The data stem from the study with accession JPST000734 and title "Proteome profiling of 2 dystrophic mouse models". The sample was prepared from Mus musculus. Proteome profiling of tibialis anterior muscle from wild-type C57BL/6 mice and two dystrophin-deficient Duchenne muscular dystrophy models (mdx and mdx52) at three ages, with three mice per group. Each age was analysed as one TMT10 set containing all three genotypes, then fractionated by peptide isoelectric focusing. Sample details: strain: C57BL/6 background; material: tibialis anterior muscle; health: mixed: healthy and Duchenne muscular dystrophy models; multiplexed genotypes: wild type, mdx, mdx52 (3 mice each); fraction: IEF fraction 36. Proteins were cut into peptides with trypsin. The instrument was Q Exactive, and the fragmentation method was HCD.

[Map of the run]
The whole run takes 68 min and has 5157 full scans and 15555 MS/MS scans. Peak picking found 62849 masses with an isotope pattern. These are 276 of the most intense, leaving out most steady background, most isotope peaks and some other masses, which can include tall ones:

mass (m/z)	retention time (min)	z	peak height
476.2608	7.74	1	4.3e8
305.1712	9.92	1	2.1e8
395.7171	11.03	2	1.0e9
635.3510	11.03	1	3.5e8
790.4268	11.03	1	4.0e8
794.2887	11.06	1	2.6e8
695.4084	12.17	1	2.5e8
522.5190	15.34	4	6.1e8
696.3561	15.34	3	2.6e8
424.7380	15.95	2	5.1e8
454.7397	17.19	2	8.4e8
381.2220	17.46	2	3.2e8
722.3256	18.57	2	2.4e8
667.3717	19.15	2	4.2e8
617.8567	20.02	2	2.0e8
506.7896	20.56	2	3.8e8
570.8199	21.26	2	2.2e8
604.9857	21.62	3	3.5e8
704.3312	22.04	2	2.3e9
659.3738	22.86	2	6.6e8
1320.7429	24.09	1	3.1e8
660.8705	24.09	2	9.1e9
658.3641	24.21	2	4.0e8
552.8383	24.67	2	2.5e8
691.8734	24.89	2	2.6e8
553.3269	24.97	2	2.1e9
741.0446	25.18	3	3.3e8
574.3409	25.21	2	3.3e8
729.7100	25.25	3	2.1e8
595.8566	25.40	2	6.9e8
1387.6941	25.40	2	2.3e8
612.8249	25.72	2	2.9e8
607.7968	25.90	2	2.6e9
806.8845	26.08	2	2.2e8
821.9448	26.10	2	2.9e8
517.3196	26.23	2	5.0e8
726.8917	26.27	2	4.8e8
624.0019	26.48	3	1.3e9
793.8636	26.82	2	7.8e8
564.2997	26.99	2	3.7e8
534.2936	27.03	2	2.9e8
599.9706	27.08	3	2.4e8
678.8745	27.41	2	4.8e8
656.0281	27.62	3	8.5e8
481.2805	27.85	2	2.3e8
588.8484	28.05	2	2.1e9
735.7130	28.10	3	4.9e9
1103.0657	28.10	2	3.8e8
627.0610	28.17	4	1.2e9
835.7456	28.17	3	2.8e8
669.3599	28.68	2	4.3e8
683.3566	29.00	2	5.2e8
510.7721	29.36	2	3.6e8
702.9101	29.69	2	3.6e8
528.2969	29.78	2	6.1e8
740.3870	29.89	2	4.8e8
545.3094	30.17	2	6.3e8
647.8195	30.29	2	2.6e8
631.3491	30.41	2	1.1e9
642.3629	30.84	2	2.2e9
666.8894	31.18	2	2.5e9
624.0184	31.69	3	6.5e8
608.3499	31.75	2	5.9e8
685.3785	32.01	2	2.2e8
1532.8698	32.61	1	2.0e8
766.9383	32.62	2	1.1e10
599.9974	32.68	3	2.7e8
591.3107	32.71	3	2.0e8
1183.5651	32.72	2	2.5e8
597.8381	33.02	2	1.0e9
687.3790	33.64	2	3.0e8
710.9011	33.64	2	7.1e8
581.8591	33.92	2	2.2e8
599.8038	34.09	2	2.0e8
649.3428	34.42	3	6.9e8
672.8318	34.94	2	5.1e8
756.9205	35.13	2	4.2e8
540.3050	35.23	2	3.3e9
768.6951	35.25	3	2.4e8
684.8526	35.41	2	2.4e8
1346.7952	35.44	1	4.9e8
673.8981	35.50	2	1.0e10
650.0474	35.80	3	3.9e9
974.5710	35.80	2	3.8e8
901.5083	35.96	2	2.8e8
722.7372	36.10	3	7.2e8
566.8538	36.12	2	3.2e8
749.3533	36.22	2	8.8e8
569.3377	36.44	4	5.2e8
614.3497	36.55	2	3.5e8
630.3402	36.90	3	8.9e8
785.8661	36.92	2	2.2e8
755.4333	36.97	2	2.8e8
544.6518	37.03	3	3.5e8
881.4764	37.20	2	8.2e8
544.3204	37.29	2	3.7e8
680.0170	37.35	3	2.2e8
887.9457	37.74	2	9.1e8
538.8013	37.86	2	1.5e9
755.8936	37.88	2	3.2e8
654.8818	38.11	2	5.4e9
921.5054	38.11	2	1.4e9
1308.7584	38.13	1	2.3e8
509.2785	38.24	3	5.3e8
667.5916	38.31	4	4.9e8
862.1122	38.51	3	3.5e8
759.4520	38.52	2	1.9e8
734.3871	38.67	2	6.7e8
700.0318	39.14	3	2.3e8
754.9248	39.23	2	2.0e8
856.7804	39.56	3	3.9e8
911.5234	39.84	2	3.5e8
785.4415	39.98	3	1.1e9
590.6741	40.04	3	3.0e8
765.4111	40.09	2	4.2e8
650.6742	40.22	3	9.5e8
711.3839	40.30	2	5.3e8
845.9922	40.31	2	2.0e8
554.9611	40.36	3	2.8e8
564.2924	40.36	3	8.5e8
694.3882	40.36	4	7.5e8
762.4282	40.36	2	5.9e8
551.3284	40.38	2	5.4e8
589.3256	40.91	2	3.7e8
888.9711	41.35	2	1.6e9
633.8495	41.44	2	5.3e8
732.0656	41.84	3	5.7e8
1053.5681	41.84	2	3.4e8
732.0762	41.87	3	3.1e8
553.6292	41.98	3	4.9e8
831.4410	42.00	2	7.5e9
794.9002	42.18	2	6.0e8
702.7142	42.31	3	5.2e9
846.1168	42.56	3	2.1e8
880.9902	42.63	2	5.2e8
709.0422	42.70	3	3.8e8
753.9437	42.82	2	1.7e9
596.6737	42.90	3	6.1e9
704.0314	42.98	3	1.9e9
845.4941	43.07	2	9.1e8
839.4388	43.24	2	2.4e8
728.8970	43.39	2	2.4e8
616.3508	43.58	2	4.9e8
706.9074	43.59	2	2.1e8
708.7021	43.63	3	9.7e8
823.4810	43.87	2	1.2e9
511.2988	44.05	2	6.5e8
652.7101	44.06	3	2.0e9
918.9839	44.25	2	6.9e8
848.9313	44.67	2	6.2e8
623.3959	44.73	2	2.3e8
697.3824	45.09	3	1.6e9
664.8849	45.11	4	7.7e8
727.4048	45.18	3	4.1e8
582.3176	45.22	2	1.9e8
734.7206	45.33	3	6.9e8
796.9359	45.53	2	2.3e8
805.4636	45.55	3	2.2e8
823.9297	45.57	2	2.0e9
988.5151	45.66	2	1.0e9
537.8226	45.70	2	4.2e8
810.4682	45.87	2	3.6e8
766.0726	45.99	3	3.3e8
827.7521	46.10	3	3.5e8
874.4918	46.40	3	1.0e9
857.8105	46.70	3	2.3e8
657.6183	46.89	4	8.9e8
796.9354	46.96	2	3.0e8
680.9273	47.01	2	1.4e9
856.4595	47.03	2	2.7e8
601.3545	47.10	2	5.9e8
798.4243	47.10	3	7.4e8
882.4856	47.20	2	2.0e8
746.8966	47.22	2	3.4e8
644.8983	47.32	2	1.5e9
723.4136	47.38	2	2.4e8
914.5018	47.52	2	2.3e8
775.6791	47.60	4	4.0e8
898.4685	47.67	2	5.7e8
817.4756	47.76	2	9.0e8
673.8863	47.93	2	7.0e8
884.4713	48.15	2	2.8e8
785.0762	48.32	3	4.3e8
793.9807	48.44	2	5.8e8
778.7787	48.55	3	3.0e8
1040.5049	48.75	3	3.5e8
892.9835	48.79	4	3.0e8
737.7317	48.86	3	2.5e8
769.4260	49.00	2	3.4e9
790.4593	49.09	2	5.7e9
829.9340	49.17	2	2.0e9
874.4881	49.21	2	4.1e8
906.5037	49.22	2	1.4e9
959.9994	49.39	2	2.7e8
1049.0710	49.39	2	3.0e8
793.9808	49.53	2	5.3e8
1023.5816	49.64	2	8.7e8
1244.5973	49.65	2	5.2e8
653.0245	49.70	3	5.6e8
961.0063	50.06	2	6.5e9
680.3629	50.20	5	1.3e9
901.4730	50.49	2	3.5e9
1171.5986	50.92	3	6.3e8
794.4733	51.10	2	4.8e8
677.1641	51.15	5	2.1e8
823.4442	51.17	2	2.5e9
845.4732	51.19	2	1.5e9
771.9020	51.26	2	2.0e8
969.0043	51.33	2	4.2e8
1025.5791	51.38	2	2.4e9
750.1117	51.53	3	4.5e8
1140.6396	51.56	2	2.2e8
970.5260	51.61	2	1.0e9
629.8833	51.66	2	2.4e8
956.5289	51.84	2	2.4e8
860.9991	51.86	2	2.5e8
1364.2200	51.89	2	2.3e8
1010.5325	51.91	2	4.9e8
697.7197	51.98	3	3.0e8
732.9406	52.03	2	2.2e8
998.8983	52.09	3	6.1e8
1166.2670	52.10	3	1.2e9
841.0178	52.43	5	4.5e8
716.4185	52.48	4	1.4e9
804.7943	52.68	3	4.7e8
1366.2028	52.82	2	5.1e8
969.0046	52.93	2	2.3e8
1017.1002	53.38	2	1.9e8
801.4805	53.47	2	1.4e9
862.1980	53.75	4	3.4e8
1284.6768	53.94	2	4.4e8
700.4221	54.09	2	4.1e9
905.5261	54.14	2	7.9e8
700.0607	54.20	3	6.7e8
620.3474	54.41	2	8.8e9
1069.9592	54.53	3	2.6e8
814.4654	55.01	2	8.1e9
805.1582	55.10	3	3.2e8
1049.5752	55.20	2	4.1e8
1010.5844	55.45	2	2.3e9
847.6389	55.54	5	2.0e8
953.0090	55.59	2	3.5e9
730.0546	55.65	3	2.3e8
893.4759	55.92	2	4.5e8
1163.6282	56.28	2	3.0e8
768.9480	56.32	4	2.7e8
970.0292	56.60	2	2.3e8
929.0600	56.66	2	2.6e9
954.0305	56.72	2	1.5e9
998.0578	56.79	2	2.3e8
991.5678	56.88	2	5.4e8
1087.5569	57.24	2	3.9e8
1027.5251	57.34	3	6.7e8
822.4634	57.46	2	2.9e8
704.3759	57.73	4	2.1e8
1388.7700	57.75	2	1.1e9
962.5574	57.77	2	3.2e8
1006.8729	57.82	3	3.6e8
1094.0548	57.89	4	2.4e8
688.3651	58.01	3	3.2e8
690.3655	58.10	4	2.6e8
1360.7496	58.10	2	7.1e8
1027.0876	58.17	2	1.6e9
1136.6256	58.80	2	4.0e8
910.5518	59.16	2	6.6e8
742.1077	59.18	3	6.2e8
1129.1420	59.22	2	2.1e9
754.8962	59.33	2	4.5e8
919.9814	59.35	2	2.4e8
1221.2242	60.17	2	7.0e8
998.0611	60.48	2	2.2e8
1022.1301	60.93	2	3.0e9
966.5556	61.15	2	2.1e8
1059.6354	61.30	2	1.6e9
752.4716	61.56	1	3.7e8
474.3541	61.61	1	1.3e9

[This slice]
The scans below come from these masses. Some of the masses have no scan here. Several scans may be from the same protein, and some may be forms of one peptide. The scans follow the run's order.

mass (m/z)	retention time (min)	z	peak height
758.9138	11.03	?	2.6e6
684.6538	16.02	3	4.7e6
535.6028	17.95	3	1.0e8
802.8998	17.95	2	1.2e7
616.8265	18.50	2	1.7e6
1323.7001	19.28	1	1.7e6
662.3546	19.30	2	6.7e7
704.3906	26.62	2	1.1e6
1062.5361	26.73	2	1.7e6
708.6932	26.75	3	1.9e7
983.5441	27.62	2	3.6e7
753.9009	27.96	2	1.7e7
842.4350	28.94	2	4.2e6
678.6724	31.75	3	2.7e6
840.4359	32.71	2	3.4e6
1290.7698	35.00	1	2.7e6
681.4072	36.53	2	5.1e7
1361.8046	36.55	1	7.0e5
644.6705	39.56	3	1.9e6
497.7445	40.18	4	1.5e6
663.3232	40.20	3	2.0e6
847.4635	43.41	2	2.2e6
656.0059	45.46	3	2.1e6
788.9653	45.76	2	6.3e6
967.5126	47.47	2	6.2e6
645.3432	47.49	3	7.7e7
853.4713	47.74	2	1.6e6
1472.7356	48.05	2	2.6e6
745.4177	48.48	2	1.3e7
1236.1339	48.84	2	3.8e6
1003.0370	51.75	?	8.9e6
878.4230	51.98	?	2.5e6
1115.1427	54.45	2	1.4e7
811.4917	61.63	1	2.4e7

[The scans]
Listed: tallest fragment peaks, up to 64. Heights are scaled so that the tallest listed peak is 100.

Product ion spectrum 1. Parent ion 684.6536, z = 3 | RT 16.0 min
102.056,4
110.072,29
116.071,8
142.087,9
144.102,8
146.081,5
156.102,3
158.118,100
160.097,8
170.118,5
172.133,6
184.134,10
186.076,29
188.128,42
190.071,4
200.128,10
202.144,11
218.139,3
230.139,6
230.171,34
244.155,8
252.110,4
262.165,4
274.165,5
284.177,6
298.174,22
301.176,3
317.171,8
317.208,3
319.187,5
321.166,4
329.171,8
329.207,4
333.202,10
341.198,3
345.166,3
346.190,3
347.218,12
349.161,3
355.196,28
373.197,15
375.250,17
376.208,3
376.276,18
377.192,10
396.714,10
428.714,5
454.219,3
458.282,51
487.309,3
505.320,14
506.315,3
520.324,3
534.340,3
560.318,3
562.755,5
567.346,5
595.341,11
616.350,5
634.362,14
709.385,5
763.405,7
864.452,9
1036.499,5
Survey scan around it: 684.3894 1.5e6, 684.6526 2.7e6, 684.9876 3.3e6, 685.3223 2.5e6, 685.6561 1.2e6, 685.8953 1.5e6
Candidates, best first:
* (+229.16)-K(+100.02)HNM(+15.99)C(+57.02)GDTEEEK(+229.16)	90%
Source protein: Glutathione S-transferase Mu 5 (Gstm5, P48774)
Annotation:
ion	m/z
immonium E	102.056
immonium H	110.072
intact tag	230.171
y2-H2O^2	244.155
b2^2	298.174
b3-H2O^2	346.190
b3^2	355.196
y4-H2O^2	373.197
y1	376.276
b4^2	428.714
b1	458.282
y2-H2O	487.309
y2	505.320
a2	567.346
b2	595.341
y3-H2O	616.350
y3	634.362
b3	709.385
y4	763.405
y5	864.452
y7	1036.499

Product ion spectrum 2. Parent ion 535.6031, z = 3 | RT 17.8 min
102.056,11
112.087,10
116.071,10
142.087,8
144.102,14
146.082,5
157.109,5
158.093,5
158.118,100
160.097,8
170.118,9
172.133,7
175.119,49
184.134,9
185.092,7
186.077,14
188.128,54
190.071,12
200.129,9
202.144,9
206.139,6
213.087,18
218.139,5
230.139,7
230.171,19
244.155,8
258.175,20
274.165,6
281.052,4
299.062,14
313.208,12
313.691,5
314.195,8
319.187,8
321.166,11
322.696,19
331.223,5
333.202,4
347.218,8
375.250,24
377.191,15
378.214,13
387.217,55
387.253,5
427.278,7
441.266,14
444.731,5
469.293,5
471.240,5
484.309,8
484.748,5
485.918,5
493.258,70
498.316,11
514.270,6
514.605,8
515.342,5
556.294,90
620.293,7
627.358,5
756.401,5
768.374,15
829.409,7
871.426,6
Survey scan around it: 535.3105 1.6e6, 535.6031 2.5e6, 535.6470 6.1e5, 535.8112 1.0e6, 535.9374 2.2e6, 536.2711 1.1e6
Candidates, best first:
* (+229.16)-M(+15.99)QDPDEEALRR	99%
Source protein: LIM domain-binding protein 3 (Ldb3, Q9JKS4)
Annotation:
ion	m/z
immonium E	102.056
immonium R-NH3	112.087
y1-H2O	157.109
y1-NH3	158.093
y1	175.119
intact tag	230.171
y4^2	258.175
y2-H2O	313.208
y5-H2O^2	313.691
y2-NH3	314.195
y5^2	322.696
y2	331.223
y6-H2O^2	378.214
y6^2	387.217
y3-NH3	427.278
b2-CH4SO	441.266
y7^2	444.731
y8-NH3^2	484.748
y8^2	493.258
y4-NH3	498.316
prec-CH4SO^3	514.270
prec-CH4SO^3 isotope	514.605
y4	515.342
b3-CH4SO	556.294
b3	620.293
y5-NH3	627.358
y6-NH3	756.401
b5-CH4SO	768.374
y7-NH3	871.426

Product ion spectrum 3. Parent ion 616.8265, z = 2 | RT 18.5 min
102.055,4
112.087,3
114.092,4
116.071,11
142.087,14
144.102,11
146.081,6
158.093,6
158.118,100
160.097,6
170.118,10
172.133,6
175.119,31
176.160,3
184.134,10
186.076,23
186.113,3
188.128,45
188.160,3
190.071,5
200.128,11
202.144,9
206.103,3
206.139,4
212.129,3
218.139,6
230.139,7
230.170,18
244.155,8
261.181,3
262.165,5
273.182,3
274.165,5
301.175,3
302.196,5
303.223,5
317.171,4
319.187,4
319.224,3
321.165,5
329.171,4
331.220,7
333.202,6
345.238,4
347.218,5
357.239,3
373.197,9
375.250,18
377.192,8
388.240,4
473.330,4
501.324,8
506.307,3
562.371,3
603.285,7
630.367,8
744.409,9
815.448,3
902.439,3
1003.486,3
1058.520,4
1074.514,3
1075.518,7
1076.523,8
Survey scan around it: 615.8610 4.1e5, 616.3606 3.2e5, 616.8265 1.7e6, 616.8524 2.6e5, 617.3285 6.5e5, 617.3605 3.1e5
Candidates, best first:
* (+229.16)-TGLENAQDR	99%
Source protein: E3 SUMO-protein ligase RanBP2 (Ranbp2, Q9ERU9)
Annotation:
ion	m/z
immonium E	102.055
immonium R-NH3	112.087
y1-NH3	158.093
y1	175.119
intact tag	230.170
a1	303.223
b1	331.220
b2	388.240
a3	473.330
b3	501.324
y5	603.285
b4	630.367
b5	744.409
b6	815.448
y8	902.439

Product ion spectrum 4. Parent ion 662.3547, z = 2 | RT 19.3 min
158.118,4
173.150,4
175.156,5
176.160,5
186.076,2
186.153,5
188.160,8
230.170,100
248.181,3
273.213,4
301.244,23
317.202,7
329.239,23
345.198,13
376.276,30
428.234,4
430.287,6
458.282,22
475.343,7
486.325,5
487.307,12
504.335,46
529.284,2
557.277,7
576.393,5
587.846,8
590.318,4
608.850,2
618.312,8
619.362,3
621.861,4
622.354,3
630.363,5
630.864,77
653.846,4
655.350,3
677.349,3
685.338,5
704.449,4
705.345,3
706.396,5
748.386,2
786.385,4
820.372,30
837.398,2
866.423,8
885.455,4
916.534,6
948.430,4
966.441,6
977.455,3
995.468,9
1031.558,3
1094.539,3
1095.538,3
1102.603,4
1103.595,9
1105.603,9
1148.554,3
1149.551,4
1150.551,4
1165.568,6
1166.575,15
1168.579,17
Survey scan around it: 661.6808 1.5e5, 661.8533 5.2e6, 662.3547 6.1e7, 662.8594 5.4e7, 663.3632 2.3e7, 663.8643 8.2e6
Candidates, best first:
* (+229.16)-VEC(+57.02)SDQK(+229.16)	99%
Source protein: Tripartite motif-containing protein 72 (Trim72, Q1XH17)
Annotation:
ion	m/z
intact tag	230.170
a1	301.244
b1	329.239
y1	376.276
a2	430.287
b2	458.282
y2-H2O	486.325
y2-NH3	487.307
y2	504.335
a3	590.318
b3	618.312
y3	619.362
prec-NH3^2	653.846
a4	677.349
b4	705.345
y4	706.396
b5	820.372
y5	866.423
b6	948.430
y6-H2O	977.455
y6	995.468

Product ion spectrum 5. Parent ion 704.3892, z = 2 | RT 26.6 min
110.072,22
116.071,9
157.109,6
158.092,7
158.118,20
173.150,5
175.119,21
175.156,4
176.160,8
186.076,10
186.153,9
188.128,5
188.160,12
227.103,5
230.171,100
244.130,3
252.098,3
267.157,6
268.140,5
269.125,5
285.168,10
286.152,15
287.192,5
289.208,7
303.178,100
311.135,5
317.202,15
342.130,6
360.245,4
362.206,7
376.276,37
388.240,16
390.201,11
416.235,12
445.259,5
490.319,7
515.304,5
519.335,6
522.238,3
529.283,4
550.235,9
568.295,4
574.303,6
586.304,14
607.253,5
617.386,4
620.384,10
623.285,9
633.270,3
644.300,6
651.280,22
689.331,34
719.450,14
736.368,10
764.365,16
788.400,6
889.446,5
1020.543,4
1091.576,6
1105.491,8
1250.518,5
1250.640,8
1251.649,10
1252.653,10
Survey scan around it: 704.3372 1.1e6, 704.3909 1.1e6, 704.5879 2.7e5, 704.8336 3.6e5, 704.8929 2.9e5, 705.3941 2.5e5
Candidates, best first:
* (+229.16)-SAGEDVTE(+14.02)K(+229.16)	90%
Source protein: Leucine-rich PPR motif-containing protein, mitochondrial (Lrpprc, Q6PB66)
Annotation:
ion	m/z
intact tag	230.171
a1	289.208
b1	317.202
a2	360.245
y1	376.276
b2	388.240
b3	445.259
y2	519.335
b4	574.303
y3	620.384
b5	689.331
y4	719.450
b6	788.400
b7	889.446
y7	1020.543
y8	1091.576

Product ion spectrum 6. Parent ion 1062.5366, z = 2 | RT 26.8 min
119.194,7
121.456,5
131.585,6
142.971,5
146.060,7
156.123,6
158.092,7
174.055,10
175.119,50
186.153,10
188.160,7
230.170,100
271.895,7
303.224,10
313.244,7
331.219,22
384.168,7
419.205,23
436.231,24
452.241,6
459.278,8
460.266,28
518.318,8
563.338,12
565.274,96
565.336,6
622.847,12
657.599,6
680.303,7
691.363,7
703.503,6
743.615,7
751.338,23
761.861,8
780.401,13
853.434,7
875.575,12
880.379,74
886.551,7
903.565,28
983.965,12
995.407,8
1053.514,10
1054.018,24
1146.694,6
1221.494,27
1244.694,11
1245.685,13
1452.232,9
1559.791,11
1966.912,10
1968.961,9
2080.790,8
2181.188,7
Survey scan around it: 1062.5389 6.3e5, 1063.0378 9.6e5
Candidates, best first:
* (+229.16)-TQSK(+229.16)PEDEADEW(+3.99)AR	90%
Source protein: LIM domain-binding protein 3 (Ldb3, Q9JKS4)
Annotation:
ion	m/z
y1-NH3	158.092
y1	175.119
intact tag	230.170
a1	303.224
b1	331.219
y3-NH3	419.205
y3	436.231
b2	459.278
a3	518.318
y4	565.274
b7^2	622.847
y5	680.303
y6	751.338
b10^2	780.401
a4	875.575
y7	880.379
b4-NH3	886.551
b4	903.565
y8	995.407
prec-NH3^2	1054.018
y10	1221.494
b7	1244.694
b10	1559.791

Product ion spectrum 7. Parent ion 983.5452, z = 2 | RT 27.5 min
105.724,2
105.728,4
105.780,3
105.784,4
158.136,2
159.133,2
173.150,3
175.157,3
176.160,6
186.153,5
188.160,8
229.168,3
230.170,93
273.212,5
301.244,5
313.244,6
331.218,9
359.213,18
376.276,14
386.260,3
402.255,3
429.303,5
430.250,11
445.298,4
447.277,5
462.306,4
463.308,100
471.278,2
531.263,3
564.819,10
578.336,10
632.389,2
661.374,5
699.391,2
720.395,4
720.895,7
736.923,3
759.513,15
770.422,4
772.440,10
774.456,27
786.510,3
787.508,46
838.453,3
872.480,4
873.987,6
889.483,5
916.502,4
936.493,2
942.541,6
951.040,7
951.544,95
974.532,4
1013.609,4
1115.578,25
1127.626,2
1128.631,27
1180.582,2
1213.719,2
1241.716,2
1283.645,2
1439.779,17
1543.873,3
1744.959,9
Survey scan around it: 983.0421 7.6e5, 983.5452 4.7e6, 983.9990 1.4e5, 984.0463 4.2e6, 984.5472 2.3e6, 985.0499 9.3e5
Candidates, best first:
* (+229.16)-EAK(+229.16)PEDLM(+15.99)DSK(+229.16)	75%
* (+229.16)-EAK(+229.16)PDELM(+15.99)DSK(+229.16)	25%
Another sequence also explains some of the peaks.
Source protein: Vesicle-associated membrane protein-associated protein B (Vapb, Q9QY76), if the peptide is right
Annotation, taking the likeliest candidate:
ion	m/z
intact tag	230.170
a1	331.218
b1	359.213
y1	376.276
a2	402.255
b2	430.250
y2-H2O	445.298
y2	463.308
b6^2	564.819
y3	578.336
y4-CH4SO	661.374
K(+229.16)PED internal	699.391
a3	759.513
y5-CH4SO	774.456
b3	787.508
y5	838.453
y6-CH4SO	889.483
prec-CH4SO^2	951.544
prec-H2O^2	974.532
b5	1013.609
y8-CH4SO	1115.578
b6	1128.631
a7	1213.719
b7	1241.716
b9-CH4SO	1439.779
y10-CH4SO	1543.873

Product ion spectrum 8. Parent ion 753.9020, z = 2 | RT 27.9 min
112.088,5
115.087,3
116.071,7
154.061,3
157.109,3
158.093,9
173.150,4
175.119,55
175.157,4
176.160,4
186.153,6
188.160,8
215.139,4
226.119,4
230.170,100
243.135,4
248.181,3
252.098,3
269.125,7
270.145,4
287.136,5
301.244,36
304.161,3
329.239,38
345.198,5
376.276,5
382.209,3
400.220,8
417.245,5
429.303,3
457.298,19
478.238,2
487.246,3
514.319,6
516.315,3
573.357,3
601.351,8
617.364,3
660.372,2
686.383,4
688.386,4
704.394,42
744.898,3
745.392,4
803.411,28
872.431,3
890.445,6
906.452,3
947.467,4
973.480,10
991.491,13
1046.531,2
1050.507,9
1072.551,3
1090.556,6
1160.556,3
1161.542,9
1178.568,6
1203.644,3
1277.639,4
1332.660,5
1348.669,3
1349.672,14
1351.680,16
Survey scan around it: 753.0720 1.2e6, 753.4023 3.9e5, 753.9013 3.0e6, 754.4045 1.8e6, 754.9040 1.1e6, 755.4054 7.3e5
Candidates, best first:
* (+229.16)-VQGSSDSTVLER	99%
Source protein: Myosin XVIIIb (Myo18b, E9PV66)
Annotation:
ion	m/z
immonium R-NH3	112.088
y1-H2O	157.109
y1-NH3	158.093
y1	175.119
LE-CO internal	215.139
intact tag	230.170
LE internal	243.135
y2-NH3	287.136
a1	301.244
y2	304.161
b1	329.239
y3-NH3	400.220
y3	417.245
a2	429.303
b2	457.298
b3	514.319
y4	516.315
a4	573.357
b4	601.351
y5	617.364
y6-H2O	686.383
b5	688.386
y6	704.394
prec-H2O^2	744.898
prec-NH3^2	745.392
b6	803.411
b7-H2O	872.431
b7	890.445
y8	906.452
b8-H2O	973.480
b8	991.491
y10	1050.507
b9-H2O	1072.551
b9	1090.556
y11-H2O	1160.556
y11-NH3	1161.542
y11	1178.568
b10	1203.644

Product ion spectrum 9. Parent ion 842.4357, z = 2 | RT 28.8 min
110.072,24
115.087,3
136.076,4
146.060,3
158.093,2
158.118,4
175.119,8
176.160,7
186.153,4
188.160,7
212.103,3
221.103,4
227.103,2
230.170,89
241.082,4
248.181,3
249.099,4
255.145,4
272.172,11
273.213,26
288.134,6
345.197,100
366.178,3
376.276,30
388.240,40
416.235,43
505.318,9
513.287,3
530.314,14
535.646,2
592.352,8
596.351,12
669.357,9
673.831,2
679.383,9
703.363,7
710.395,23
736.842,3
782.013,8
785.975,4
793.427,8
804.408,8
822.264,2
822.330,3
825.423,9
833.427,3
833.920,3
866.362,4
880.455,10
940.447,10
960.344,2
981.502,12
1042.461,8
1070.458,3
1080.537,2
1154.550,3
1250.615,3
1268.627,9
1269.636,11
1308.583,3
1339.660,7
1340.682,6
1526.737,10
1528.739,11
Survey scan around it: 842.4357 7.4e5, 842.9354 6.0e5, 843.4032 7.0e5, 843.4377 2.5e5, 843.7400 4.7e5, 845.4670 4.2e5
Candidates, best first:
* (+229.16)-DAPW(+3.99)TSNSSEK(+229.16)	90%
Source protein: Vigilin (Hdlbp, Q8VDJ3)
Annotation:
ion	m/z
intact tag	230.170
PW(+3.99) internal	288.134
b1	345.197
y1	376.276
a2	388.240
b2	416.235
y2	505.318
b3	513.287
y3	592.352
y4	679.383
b4	703.363
y5	793.427
b5	804.408
prec-H2O^2	833.427
prec-NH3^2	833.920
y6	880.455
y7	981.502
y8-NH3	1154.550
y9-H2O	1250.615
y9	1268.627
y9 isotope	1269.636
b10	1308.583
y10	1339.660

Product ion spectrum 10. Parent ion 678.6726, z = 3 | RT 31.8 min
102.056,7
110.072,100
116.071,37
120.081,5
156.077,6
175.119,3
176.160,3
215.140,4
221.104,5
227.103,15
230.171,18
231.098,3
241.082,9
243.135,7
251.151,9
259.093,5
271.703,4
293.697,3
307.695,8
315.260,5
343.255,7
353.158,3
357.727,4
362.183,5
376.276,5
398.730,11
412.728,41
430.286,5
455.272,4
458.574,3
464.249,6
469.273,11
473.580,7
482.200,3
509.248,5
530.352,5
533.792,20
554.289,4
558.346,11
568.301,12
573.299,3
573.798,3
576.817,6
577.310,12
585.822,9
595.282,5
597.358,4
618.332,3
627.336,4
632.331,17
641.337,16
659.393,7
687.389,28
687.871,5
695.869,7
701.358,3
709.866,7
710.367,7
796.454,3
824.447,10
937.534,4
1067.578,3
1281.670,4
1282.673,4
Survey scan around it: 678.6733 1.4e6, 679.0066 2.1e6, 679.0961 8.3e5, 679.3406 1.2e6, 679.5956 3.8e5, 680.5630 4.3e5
Candidates, best first:
* (+229.16)-LSQEHLESQHLEEEP	99%
Source protein: von Hippel-Lindau disease tumor suppressor (Vhl, P40338)
Annotation:
ion	m/z
immonium E	102.056
immonium H	110.072
y1	116.071
LE-CO internal	215.140
y2-H2O	227.103
intact tag	230.171
EE-CO internal	231.098
EE-H2O internal	241.082
LE internal	243.135
HL internal	251.151
EE internal	259.093
a1	315.260
b1	343.255
SQH internal	353.158
b5^2	412.728
b2	430.286
b6^2	469.273
SQEH internal	482.200
a3	530.352
b7^2	533.792
b3	558.346
b8-H2O^2	568.301
b8^2	577.310
b9-H2O^2	632.331
b9^2	641.337
a4	659.393
b4	687.389
b10-NH3^2	701.358
b10^2	709.866
b10^2 isotope	710.367
a5	796.454
b5	824.447
b6	937.534
b9	1281.670
b9 isotope	1282.673

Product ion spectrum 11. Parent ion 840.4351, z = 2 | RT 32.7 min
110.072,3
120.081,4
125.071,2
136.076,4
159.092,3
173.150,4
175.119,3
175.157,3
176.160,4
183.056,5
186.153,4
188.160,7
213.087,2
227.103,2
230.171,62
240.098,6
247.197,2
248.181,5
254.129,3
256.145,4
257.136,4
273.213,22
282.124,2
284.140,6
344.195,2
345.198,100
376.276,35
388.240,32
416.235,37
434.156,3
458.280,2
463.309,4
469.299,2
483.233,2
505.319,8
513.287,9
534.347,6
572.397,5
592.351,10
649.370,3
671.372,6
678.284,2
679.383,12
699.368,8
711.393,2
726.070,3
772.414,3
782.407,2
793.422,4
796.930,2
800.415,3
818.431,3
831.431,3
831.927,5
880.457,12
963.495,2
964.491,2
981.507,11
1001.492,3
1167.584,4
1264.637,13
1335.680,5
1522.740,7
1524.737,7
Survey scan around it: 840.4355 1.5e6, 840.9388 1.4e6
Relative to scan 9, this peptide measures about 4.00 Da lighter. Recurring here: that scan's b3, y1, y2, y3, y4, y5, y6 and y7. Shifted by that mass: scan 9's b4 to 699.368, b5 to 800.415, y9 to 1264.637, y10 to 1335.680.
Candidates, best first:
* (+229.16)-DAPWTSNSSEK(+229.16)	99%
Source protein: Vigilin (Hdlbp, Q8VDJ3)
Annotation:
ion	m/z
immonium W	159.092
intact tag	230.171
PW-CO internal	256.145
PW internal	284.140
b1	345.198
y1	376.276
a2	388.240
b2	416.235
y2	505.319
b3	513.287
y3	592.351
a4	671.372
y4	679.383
b4	699.368
b5-H2O	782.407
y5	793.422
b5	800.415
prec-H2O^2	831.431
prec-NH3^2	831.927
y6	880.457
y7-H2O	963.495
y7-H2O isotope	964.491
y7	981.507
b7	1001.492
y8	1167.584
y9	1264.637
y10	1335.680

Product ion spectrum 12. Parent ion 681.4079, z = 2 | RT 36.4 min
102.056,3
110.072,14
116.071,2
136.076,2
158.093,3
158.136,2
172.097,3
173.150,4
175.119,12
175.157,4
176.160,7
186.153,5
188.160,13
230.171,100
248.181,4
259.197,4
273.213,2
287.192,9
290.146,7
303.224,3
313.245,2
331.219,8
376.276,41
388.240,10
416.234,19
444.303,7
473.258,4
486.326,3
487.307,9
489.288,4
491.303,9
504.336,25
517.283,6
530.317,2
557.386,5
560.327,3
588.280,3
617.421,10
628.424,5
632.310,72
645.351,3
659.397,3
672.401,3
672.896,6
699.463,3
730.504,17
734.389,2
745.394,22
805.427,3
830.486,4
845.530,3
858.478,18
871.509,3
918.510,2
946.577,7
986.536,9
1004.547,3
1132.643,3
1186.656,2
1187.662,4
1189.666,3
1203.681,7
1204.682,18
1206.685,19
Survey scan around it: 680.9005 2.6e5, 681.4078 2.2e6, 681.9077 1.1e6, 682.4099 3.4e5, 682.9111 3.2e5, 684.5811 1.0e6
Candidates, best first:
* (+229.16)-GETDLIQK(+229.16)	99%
Source protein: Leucine-rich PPR motif-containing protein, mitochondrial (Lrpprc, Q6PB66)
Annotation:
ion	m/z
immonium E	102.056
intact tag	230.171
a1	259.197
b1	287.192
y1	376.276
a2	388.240
b2	416.234
y2-H2O	486.326
y2-NH3	487.307
a3	489.288
y2	504.336
b3	517.283
y3	617.421
b4	632.310
prec-H2O^2	672.401
prec-NH3^2	672.896
y4	730.504
b5	745.394
a6	830.486
y5	845.530
b6	858.478
y6	946.577
b7	986.536

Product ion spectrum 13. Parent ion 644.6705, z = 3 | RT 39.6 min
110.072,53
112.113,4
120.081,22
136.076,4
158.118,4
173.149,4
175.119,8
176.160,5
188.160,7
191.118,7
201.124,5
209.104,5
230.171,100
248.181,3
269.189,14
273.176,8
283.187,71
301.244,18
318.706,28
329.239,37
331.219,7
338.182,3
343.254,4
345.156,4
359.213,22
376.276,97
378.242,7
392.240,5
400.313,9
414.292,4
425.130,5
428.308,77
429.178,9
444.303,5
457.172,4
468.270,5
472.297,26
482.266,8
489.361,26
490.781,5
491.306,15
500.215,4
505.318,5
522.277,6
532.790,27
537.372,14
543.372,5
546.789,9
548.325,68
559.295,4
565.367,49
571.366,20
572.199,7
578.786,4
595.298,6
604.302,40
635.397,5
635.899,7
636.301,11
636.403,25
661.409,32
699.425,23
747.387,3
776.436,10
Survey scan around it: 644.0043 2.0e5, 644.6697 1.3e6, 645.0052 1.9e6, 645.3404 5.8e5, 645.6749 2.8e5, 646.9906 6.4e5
Candidates, best first:
* (+229.16)-VVHAFD(-18.01)M(+15.99)EDLGDK(+229.16)	75%
* (+229.16)-VVHAFDM(+15.99)E(-18.01)DLGDK(+229.16)	15%
These differ only in where the modification sits.
Source protein: CDGSH iron-sulfur domain-containing protein 1 (Cisd1, Q91WS0)
Annotation, taking the likeliest candidate:
ion	m/z
immonium H	110.072
immonium F	120.081
HA internal	209.104
intact tag	230.171
b3^2	283.187
a1	301.244
b4^2	318.706
b1	329.239
y1	376.276
b5^2	392.240
a2	400.313
b2	428.308
y2	491.306
a3	537.372
y3	548.325
b3	565.367
b8^2	578.786
b9^2	636.301
b4	636.403
y4	661.409
y5	776.436

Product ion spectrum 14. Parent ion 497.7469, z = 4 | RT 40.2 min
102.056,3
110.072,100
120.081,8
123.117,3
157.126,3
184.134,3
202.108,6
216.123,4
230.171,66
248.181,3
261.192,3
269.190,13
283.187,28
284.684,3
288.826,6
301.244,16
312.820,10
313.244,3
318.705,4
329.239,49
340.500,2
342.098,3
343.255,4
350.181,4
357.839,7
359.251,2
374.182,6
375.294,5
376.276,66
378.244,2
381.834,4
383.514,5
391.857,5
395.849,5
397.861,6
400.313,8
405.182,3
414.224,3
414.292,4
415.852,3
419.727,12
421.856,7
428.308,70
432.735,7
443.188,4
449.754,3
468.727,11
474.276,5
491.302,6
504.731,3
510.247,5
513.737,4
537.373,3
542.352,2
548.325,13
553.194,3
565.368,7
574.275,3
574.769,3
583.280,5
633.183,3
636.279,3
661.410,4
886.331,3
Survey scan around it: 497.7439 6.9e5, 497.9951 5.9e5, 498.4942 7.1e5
Candidates, best first:
* (+229.16)-VVHAFDM(+15.99)EDLGDK(+229.16) + a potassium ion in place of a proton (+37.956 Da) (site open)	90%
Source protein: CDGSH iron-sulfur domain-containing protein 1 (Cisd1, Q91WS0)
Annotation:
ion	m/z
immonium E	102.056
immonium H	110.072
immonium F	120.081
intact tag	230.171
b3^2	283.187
a1	301.244
b4^2	318.705
b1	329.239
y1-NH3	359.251
y1	376.276
a2	400.313
b2	428.308
b6^2	468.727
y2-NH3	474.276
y2	491.302
a3	537.373
y3	548.325
b3	565.368
y4	661.410

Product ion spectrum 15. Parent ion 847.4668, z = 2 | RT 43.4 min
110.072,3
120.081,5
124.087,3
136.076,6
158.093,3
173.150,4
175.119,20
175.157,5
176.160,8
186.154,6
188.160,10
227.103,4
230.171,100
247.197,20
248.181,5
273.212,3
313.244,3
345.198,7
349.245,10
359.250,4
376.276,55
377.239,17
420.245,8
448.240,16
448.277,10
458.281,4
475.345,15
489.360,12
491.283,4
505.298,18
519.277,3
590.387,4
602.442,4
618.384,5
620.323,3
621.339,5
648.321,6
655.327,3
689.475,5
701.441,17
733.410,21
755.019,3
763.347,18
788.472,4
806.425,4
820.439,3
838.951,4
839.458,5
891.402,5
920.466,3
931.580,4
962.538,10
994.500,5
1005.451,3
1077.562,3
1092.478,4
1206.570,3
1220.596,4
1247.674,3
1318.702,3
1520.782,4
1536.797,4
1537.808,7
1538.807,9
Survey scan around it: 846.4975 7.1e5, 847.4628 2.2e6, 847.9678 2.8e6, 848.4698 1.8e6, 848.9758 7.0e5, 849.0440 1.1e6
Candidates, best first:
* (+229.16)-W(+31.99)AEDQNSLLK(+229.16)	90%
Source protein: E3 SUMO-protein ligase RanBP2 (Ranbp2, Q9ERU9)
Annotation:
ion	m/z
intact tag	230.171
y1-NH3	359.250
y1	376.276
a1	420.245
b1	448.240
y2	489.360
a2	491.283
b2	519.277
y3	602.442
a3	620.323
b3	648.321
y4	689.475
b4	763.347
prec-NH3^2	838.951
prec-NH3^2 isotope	839.458
b5	891.402
y6	931.580
b6	1005.451
b7	1092.478

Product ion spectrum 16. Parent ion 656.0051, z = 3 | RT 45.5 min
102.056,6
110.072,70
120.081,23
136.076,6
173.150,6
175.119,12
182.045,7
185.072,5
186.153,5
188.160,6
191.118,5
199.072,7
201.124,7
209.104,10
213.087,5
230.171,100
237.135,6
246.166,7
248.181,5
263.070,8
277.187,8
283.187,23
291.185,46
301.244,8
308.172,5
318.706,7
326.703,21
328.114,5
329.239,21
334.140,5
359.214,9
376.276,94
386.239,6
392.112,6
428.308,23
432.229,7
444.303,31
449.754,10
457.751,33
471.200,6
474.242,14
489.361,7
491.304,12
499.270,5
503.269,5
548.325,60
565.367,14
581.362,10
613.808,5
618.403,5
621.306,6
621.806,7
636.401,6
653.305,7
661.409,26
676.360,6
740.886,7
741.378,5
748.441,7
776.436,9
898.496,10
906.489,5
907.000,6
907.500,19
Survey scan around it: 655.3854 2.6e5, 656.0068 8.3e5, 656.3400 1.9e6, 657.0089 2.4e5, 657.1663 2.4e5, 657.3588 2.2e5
Candidates, best first: unidentified

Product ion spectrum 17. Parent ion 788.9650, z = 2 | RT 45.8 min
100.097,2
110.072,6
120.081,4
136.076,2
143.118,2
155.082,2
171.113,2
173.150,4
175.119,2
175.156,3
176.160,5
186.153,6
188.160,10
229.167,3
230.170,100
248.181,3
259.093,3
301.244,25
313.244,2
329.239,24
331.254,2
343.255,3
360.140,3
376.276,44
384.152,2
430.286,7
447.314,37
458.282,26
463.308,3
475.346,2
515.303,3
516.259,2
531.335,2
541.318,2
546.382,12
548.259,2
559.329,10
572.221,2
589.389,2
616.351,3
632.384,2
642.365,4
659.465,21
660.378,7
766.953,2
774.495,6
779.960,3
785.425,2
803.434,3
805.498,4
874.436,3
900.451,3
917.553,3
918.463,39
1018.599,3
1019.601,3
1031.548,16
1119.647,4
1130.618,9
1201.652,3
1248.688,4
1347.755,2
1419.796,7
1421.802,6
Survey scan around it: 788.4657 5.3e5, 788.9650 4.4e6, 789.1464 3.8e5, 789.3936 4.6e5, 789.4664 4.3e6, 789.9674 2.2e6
Candidates, best first:
* (+229.16)-VETTE(+14.02)DLVAK(+229.16)	90%
Source protein: Electron transfer flavoprotein subunit beta (Etfb, Q9DCW4)
Annotation:
ion	m/z
VA-CO internal	143.118
VA internal	171.113
intact tag	230.170
E(+14.02)D internal	259.093
a1	301.244
b1	329.239
TE(+14.02)D internal	360.140
y1	376.276
a2	430.286
y2	447.314
b2	458.282
a3	531.335
b3-H2O	541.318
y3	546.382
b3	559.329
a4	632.384
b4-H2O	642.365
y4	659.465
b4	660.378
y5	774.495
prec-H2O^2	779.960
b5-H2O	785.425
b5	803.434
b6-H2O	900.451
y6	917.553
b6	918.463
y7	1018.599
y7 isotope	1019.601
b7	1031.548
y8	1119.647
b8	1130.618
b9	1201.652
y9	1248.688

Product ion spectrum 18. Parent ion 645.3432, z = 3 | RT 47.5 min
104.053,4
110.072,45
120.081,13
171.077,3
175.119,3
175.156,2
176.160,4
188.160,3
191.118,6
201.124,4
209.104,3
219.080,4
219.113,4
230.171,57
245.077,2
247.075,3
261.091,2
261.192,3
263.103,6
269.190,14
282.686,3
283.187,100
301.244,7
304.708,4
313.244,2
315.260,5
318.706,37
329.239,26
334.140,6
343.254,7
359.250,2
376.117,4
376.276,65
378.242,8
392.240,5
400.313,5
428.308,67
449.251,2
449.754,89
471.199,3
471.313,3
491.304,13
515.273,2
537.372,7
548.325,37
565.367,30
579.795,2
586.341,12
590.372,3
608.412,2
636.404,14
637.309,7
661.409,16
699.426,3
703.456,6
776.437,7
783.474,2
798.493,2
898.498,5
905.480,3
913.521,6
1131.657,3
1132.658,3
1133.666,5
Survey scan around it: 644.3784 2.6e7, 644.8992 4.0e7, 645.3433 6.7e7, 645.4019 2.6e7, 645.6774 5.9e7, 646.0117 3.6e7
Relative to scan 14, this peptide measures about 53.95 Da lighter. Recurring here: that scan's b2, b3, b3^2, b4^2, y1, y2, y3 and y4.
Candidates, best first:
* (+229.16)-VVHAFDMEDLGDK(+229.16)	99%
Source protein: CDGSH iron-sulfur domain-containing protein 1 (Cisd1, Q91WS0)
Annotation:
ion	m/z
immonium M	104.053
immonium H	110.072
immonium F	120.081
AF-CO internal	191.118
HA internal	209.104
DM-CO internal	219.080
AF internal	219.113
intact tag	230.171
ED internal	245.077
DM internal	247.075
ME internal	261.091
FD internal	263.103
b3^2	283.187
a1	301.244
b4^2	318.706
b1	329.239
AFD internal	334.140
y1-NH3	359.250
DME internal	376.117
y1	376.276
b5^2	392.240
a2	400.313
b2	428.308
b6^2	449.754
HAFD internal	471.199
y2	491.304
b7^2	515.273
a3	537.372
y3	548.325
b3	565.367
b8^2	579.795
a4	608.412
b4	636.404
b9^2	637.309
y4	661.409
y5	776.437
b5	783.474
b6	898.498
y6	905.480

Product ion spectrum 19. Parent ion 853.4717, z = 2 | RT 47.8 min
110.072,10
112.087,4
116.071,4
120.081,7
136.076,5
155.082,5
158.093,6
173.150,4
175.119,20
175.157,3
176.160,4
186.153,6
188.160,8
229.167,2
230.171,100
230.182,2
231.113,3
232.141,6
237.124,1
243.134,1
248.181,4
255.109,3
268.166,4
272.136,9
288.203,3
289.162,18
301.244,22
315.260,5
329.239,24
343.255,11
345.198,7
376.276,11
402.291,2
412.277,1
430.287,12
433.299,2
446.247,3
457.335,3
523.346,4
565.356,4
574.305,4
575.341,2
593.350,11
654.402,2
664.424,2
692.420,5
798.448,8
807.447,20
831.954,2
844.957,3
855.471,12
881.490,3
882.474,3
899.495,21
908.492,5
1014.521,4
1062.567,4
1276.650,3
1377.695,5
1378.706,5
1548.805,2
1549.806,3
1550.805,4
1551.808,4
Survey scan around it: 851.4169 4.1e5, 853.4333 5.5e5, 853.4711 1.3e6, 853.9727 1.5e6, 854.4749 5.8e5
Candidates, best first: none found

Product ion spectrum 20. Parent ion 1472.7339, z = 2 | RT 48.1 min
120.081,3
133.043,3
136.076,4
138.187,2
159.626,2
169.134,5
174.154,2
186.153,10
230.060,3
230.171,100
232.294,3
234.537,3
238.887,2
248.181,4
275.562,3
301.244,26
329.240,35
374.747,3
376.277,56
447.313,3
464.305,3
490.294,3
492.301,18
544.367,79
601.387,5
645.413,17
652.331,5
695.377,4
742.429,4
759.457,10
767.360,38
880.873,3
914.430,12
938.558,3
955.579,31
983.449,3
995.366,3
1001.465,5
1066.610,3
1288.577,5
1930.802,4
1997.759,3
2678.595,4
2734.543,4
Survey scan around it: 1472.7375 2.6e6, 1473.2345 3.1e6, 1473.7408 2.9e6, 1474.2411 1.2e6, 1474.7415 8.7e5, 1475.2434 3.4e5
Candidates, best first:
* (+229.16)-VYC(+57.02)DFSTGETC(+57.02)IQAQPVNTPAK(+229.16)	99%
Source protein: Collagen alpha-2(I) chain (Col1a2, Q01149)
Annotation:
ion	m/z
immonium F	120.081
immonium C(cam)	133.043
immonium Y	136.076
intact tag	230.171
a1	301.244
b1	329.240
y1	376.277
y2	447.313
a2	464.305
b2	492.301
y3	544.367
y4	645.413
b3	652.331
y5-NH3	742.429
y5	759.457
b4	767.360
b5	914.430
y7-NH3	938.558
y7	955.579
b6-H2O	983.449
b6	1001.465
y8-NH3	1066.610
b9	1288.577

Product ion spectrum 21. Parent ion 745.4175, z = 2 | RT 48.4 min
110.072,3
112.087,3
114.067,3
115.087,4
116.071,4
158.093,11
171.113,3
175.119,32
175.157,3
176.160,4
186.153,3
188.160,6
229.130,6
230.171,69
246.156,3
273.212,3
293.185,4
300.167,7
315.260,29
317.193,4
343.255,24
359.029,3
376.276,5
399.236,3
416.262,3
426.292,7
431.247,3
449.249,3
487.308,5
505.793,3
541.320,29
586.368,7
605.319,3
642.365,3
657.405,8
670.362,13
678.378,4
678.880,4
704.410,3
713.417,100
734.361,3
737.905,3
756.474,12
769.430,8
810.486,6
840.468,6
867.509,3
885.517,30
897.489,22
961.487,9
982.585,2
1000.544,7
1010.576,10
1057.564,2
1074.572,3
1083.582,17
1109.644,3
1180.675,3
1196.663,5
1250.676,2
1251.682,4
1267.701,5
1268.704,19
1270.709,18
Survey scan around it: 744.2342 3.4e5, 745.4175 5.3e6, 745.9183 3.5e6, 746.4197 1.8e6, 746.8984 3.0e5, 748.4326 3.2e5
Candidates, best first:
* (+229.16)-LM(+15.99)DEVAGIVAAR	99%
Source protein: Cytosolic acyl coenzyme A thioester hydrolase (Acot7, Q91V12)
Annotation:
ion	m/z
immonium R-NH3	112.087
y1-NH3	158.093
y1	175.119
y2-NH3	229.130
intact tag	230.171
y2	246.156
y3-NH3	300.167
a1	315.260
y3	317.193
b1	343.255
y4-NH3	399.236
y4	416.262
b2-CH4SO	426.292
b3-CH4SO	541.320
y6	586.368
b3	605.319
y7	657.405
b4-CH4SO	670.362
prec-CH4SO^2	713.417
b4	734.361
y8	756.474
b5-CH4SO	769.430
b6-CH4SO	840.468
y9-H2O	867.509
y9	885.517
b7-CH4SO	897.489
b7	961.487
y10	1000.544
b8-CH4SO	1010.576
b8	1074.572
y11-CH4SO	1083.582
b9-CH4SO	1109.644
b10-CH4SO	1180.675

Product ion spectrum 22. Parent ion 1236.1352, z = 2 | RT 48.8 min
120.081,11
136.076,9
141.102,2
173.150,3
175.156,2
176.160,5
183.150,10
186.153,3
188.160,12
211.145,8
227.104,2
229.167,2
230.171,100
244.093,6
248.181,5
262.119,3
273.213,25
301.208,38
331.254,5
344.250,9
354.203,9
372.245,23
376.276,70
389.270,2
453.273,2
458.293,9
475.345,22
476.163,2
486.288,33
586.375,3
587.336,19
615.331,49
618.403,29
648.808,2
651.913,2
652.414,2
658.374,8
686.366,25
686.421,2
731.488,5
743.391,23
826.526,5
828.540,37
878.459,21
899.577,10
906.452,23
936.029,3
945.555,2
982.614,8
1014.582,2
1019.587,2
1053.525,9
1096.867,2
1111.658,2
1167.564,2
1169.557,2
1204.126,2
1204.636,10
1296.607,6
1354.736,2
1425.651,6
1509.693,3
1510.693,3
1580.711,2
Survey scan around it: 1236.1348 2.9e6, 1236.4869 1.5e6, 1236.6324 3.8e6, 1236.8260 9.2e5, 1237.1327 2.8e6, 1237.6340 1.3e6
Candidates, best first:
* (+229.16)-AANEAGYFNEEM(+15.99)APIE(+14.02)VK(+229.16)	90%
Source protein: 3-ketoacyl-CoA thiolase, mitochondrial (Acaa2, Q8BWT1)
Annotation:
ion	m/z
immonium F	120.081
immonium Y	136.076
PI-CO internal	183.150
PI internal	211.145
intact tag	230.171
NE internal	244.093
FN internal	262.119
a1	273.213
b1	301.208
a2	344.250
PIE(+14.02) internal	354.203
b2	372.245
y1	376.276
PIE(+14.02)V internal	453.273
a3	458.293
y2	475.345
b3	486.288
a4	587.336
b4	615.331
y3	618.403
a5	658.374
b5	686.366
y4	731.488
b6	743.391
y5	828.540
a7	878.459
y6	899.577
b7	906.452
y7-CH4SO	982.614
b8	1053.525
y8-CH4SO	1111.658
b9	1167.564
prec-CH4SO^2	1204.126
b10	1296.607
y10-CH4SO	1354.736
b11	1425.651

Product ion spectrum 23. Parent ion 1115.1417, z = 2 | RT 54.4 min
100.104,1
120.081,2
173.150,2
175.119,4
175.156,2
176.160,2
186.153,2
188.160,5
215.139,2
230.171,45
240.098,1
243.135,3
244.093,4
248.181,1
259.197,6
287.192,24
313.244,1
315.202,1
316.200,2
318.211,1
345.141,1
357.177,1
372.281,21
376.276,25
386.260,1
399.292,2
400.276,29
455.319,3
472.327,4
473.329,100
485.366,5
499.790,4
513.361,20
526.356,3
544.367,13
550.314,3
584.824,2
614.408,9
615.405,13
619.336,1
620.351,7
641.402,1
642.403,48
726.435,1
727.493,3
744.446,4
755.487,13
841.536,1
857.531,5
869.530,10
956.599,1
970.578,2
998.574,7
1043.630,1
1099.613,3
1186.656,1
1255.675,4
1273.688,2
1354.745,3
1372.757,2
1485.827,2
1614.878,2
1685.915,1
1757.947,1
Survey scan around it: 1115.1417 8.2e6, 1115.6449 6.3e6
Candidates, best first:
* (+229.16)-GILEINETSSVLEAAPK(+229.16)	99%
Source protein: Interferon-activable protein 211 (Ifi211, P0DOV1) (or a close relative)
Annotation:
ion	m/z
LE-CO internal	215.139
intact tag	230.171
LE internal	243.135
NE internal	244.093
a1	259.197
b1	287.192
NET internal	345.141
EIN internal	357.177
a2	372.281
y1	376.276
b2	400.276
y2-H2O	455.319
y2	473.329
a3	485.366
b3	513.361
y3-H2O	526.356
y3	544.367
a4	614.408
y4	615.405
b4	642.403
y5-H2O	726.435
a5	727.493
y5	744.446
b5	755.487
a6	841.536
y6	857.531
b6	869.530
y7	956.599
a7	970.578
b7	998.574
y8	1043.630
b8	1099.613
b9	1186.656
b10-H2O	1255.675
b10	1273.688
b11-H2O	1354.745
b11	1372.757
b12	1485.827
b13	1614.878
b14	1685.915

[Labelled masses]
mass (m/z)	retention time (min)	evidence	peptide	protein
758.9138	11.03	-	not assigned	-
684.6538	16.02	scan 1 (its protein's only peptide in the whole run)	(+229.16)-K(+100.02)HNM(+15.99)C(+57.02)GDTEEEK(+229.16)	Gstm5 (rests on one peptide)
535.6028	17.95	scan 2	(+229.16)-M(+15.99)QDPDEEALRR	Ldb3
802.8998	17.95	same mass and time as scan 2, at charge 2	(+229.16)-M(+15.99)QDPDEEALRR	Ldb3
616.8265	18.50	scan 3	(+229.16)-TGLENAQDR	Ranbp2
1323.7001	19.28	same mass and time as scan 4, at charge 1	(+229.16)-VEC(+57.02)SDQK(+229.16)	Trim72
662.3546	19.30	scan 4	(+229.16)-VEC(+57.02)SDQK(+229.16)	Trim72
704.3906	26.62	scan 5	(+229.16)-SAGEDVTE(+14.02)K(+229.16)	Lrpprc
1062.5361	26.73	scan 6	(+229.16)-TQSK(+229.16)PEDEADEW(+3.99)AR	Ldb3
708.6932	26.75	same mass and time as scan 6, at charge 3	(+229.16)-TQSK(+229.16)PEDEADEW(+3.99)AR	Ldb3
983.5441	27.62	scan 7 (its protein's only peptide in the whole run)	(+229.16)-EAK(+229.16)PEDLM(+15.99)DSK(+229.16) (uncertain)	Vapb, if the peptide is right (rests on one peptide)
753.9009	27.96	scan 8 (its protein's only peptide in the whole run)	(+229.16)-VQGSSDSTVLER	Myo18b (rests on one peptide)
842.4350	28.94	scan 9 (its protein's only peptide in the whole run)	(+229.16)-DAPW(+3.99)TSNSSEK(+229.16)	Hdlbp (rests on one peptide)
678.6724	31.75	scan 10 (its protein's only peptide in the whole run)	(+229.16)-LSQEHLESQHLEEEP	Vhl (rests on one peptide)
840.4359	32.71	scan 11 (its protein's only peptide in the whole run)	(+229.16)-DAPWTSNSSEK(+229.16)	Hdlbp (rests on one peptide)
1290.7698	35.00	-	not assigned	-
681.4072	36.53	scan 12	(+229.16)-GETDLIQK(+229.16)	Lrpprc
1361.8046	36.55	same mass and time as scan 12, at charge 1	(+229.16)-GETDLIQK(+229.16)	Lrpprc
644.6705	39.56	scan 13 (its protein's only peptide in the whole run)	(+229.16)-VVHAFD(-18.01)M(+15.99)EDLGDK(+229.16) (site uncertain)	Cisd1 (rests on one peptide)
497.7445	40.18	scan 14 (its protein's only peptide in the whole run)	(+229.16)-VVHAFDM(+15.99)EDLGDK(+229.16), carrying a potassium ion in place of a proton (+37.956 Da) at an undetermined site	Cisd1 (rests on one peptide)
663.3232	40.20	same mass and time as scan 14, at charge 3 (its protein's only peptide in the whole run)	(+229.16)-VVHAFDM(+15.99)EDLGDK(+229.16) + a potassium ion in place of a proton (+37.956 Da) (site open)	Cisd1 (rests on one peptide)
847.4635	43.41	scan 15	(+229.16)-W(+31.99)AEDQNSLLK(+229.16)	Ranbp2
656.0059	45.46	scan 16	not assigned	-
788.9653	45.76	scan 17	(+229.16)-VETTE(+14.02)DLVAK(+229.16)	Etfb
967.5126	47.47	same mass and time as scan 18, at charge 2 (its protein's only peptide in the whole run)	(+229.16)-VVHAFDMEDLGDK(+229.16)	Cisd1 (rests on one peptide)
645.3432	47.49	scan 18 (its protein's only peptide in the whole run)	(+229.16)-VVHAFDMEDLGDK(+229.16)	Cisd1 (rests on one peptide)
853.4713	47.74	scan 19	not assigned	-
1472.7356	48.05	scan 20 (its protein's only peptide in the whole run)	(+229.16)-VYC(+57.02)DFSTGETC(+57.02)IQAQPVNTPAK(+229.16)	Col1a2 (rests on one peptide)
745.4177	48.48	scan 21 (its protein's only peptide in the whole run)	(+229.16)-LM(+15.99)DEVAGIVAAR	Acot7 (rests on one peptide)
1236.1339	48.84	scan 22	(+229.16)-AANEAGYFNEEM(+15.99)APIE(+14.02)VK(+229.16)	Acaa2
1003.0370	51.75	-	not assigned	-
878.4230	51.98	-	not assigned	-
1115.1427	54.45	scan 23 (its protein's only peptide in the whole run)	(+229.16)-GILEINETSSVLEAAPK(+229.16)	Ifi211 (or a close relative) (rests on one peptide)
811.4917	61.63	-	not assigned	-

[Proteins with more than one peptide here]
- Scans 2 and 6: 2 peptides of LIM domain-binding protein 3 (Ldb3, Q9JKS4). These scans cover residues 249-262 and 284-294 of its 723 residues.
- Scans 3 and 15: 2 peptides of E3 SUMO-protein ligase RanBP2 (Ranbp2, Q9ERU9). These scans cover residues 803-812 and 1394-1402 of its 3053 residues.
- Scans 5 and 12: 2 peptides of Leucine-rich PPR motif-containing protein, mitochondrial (Lrpprc, Q6PB66). These scans cover residues 868-875 and 1028-1036 of its 1392 residues.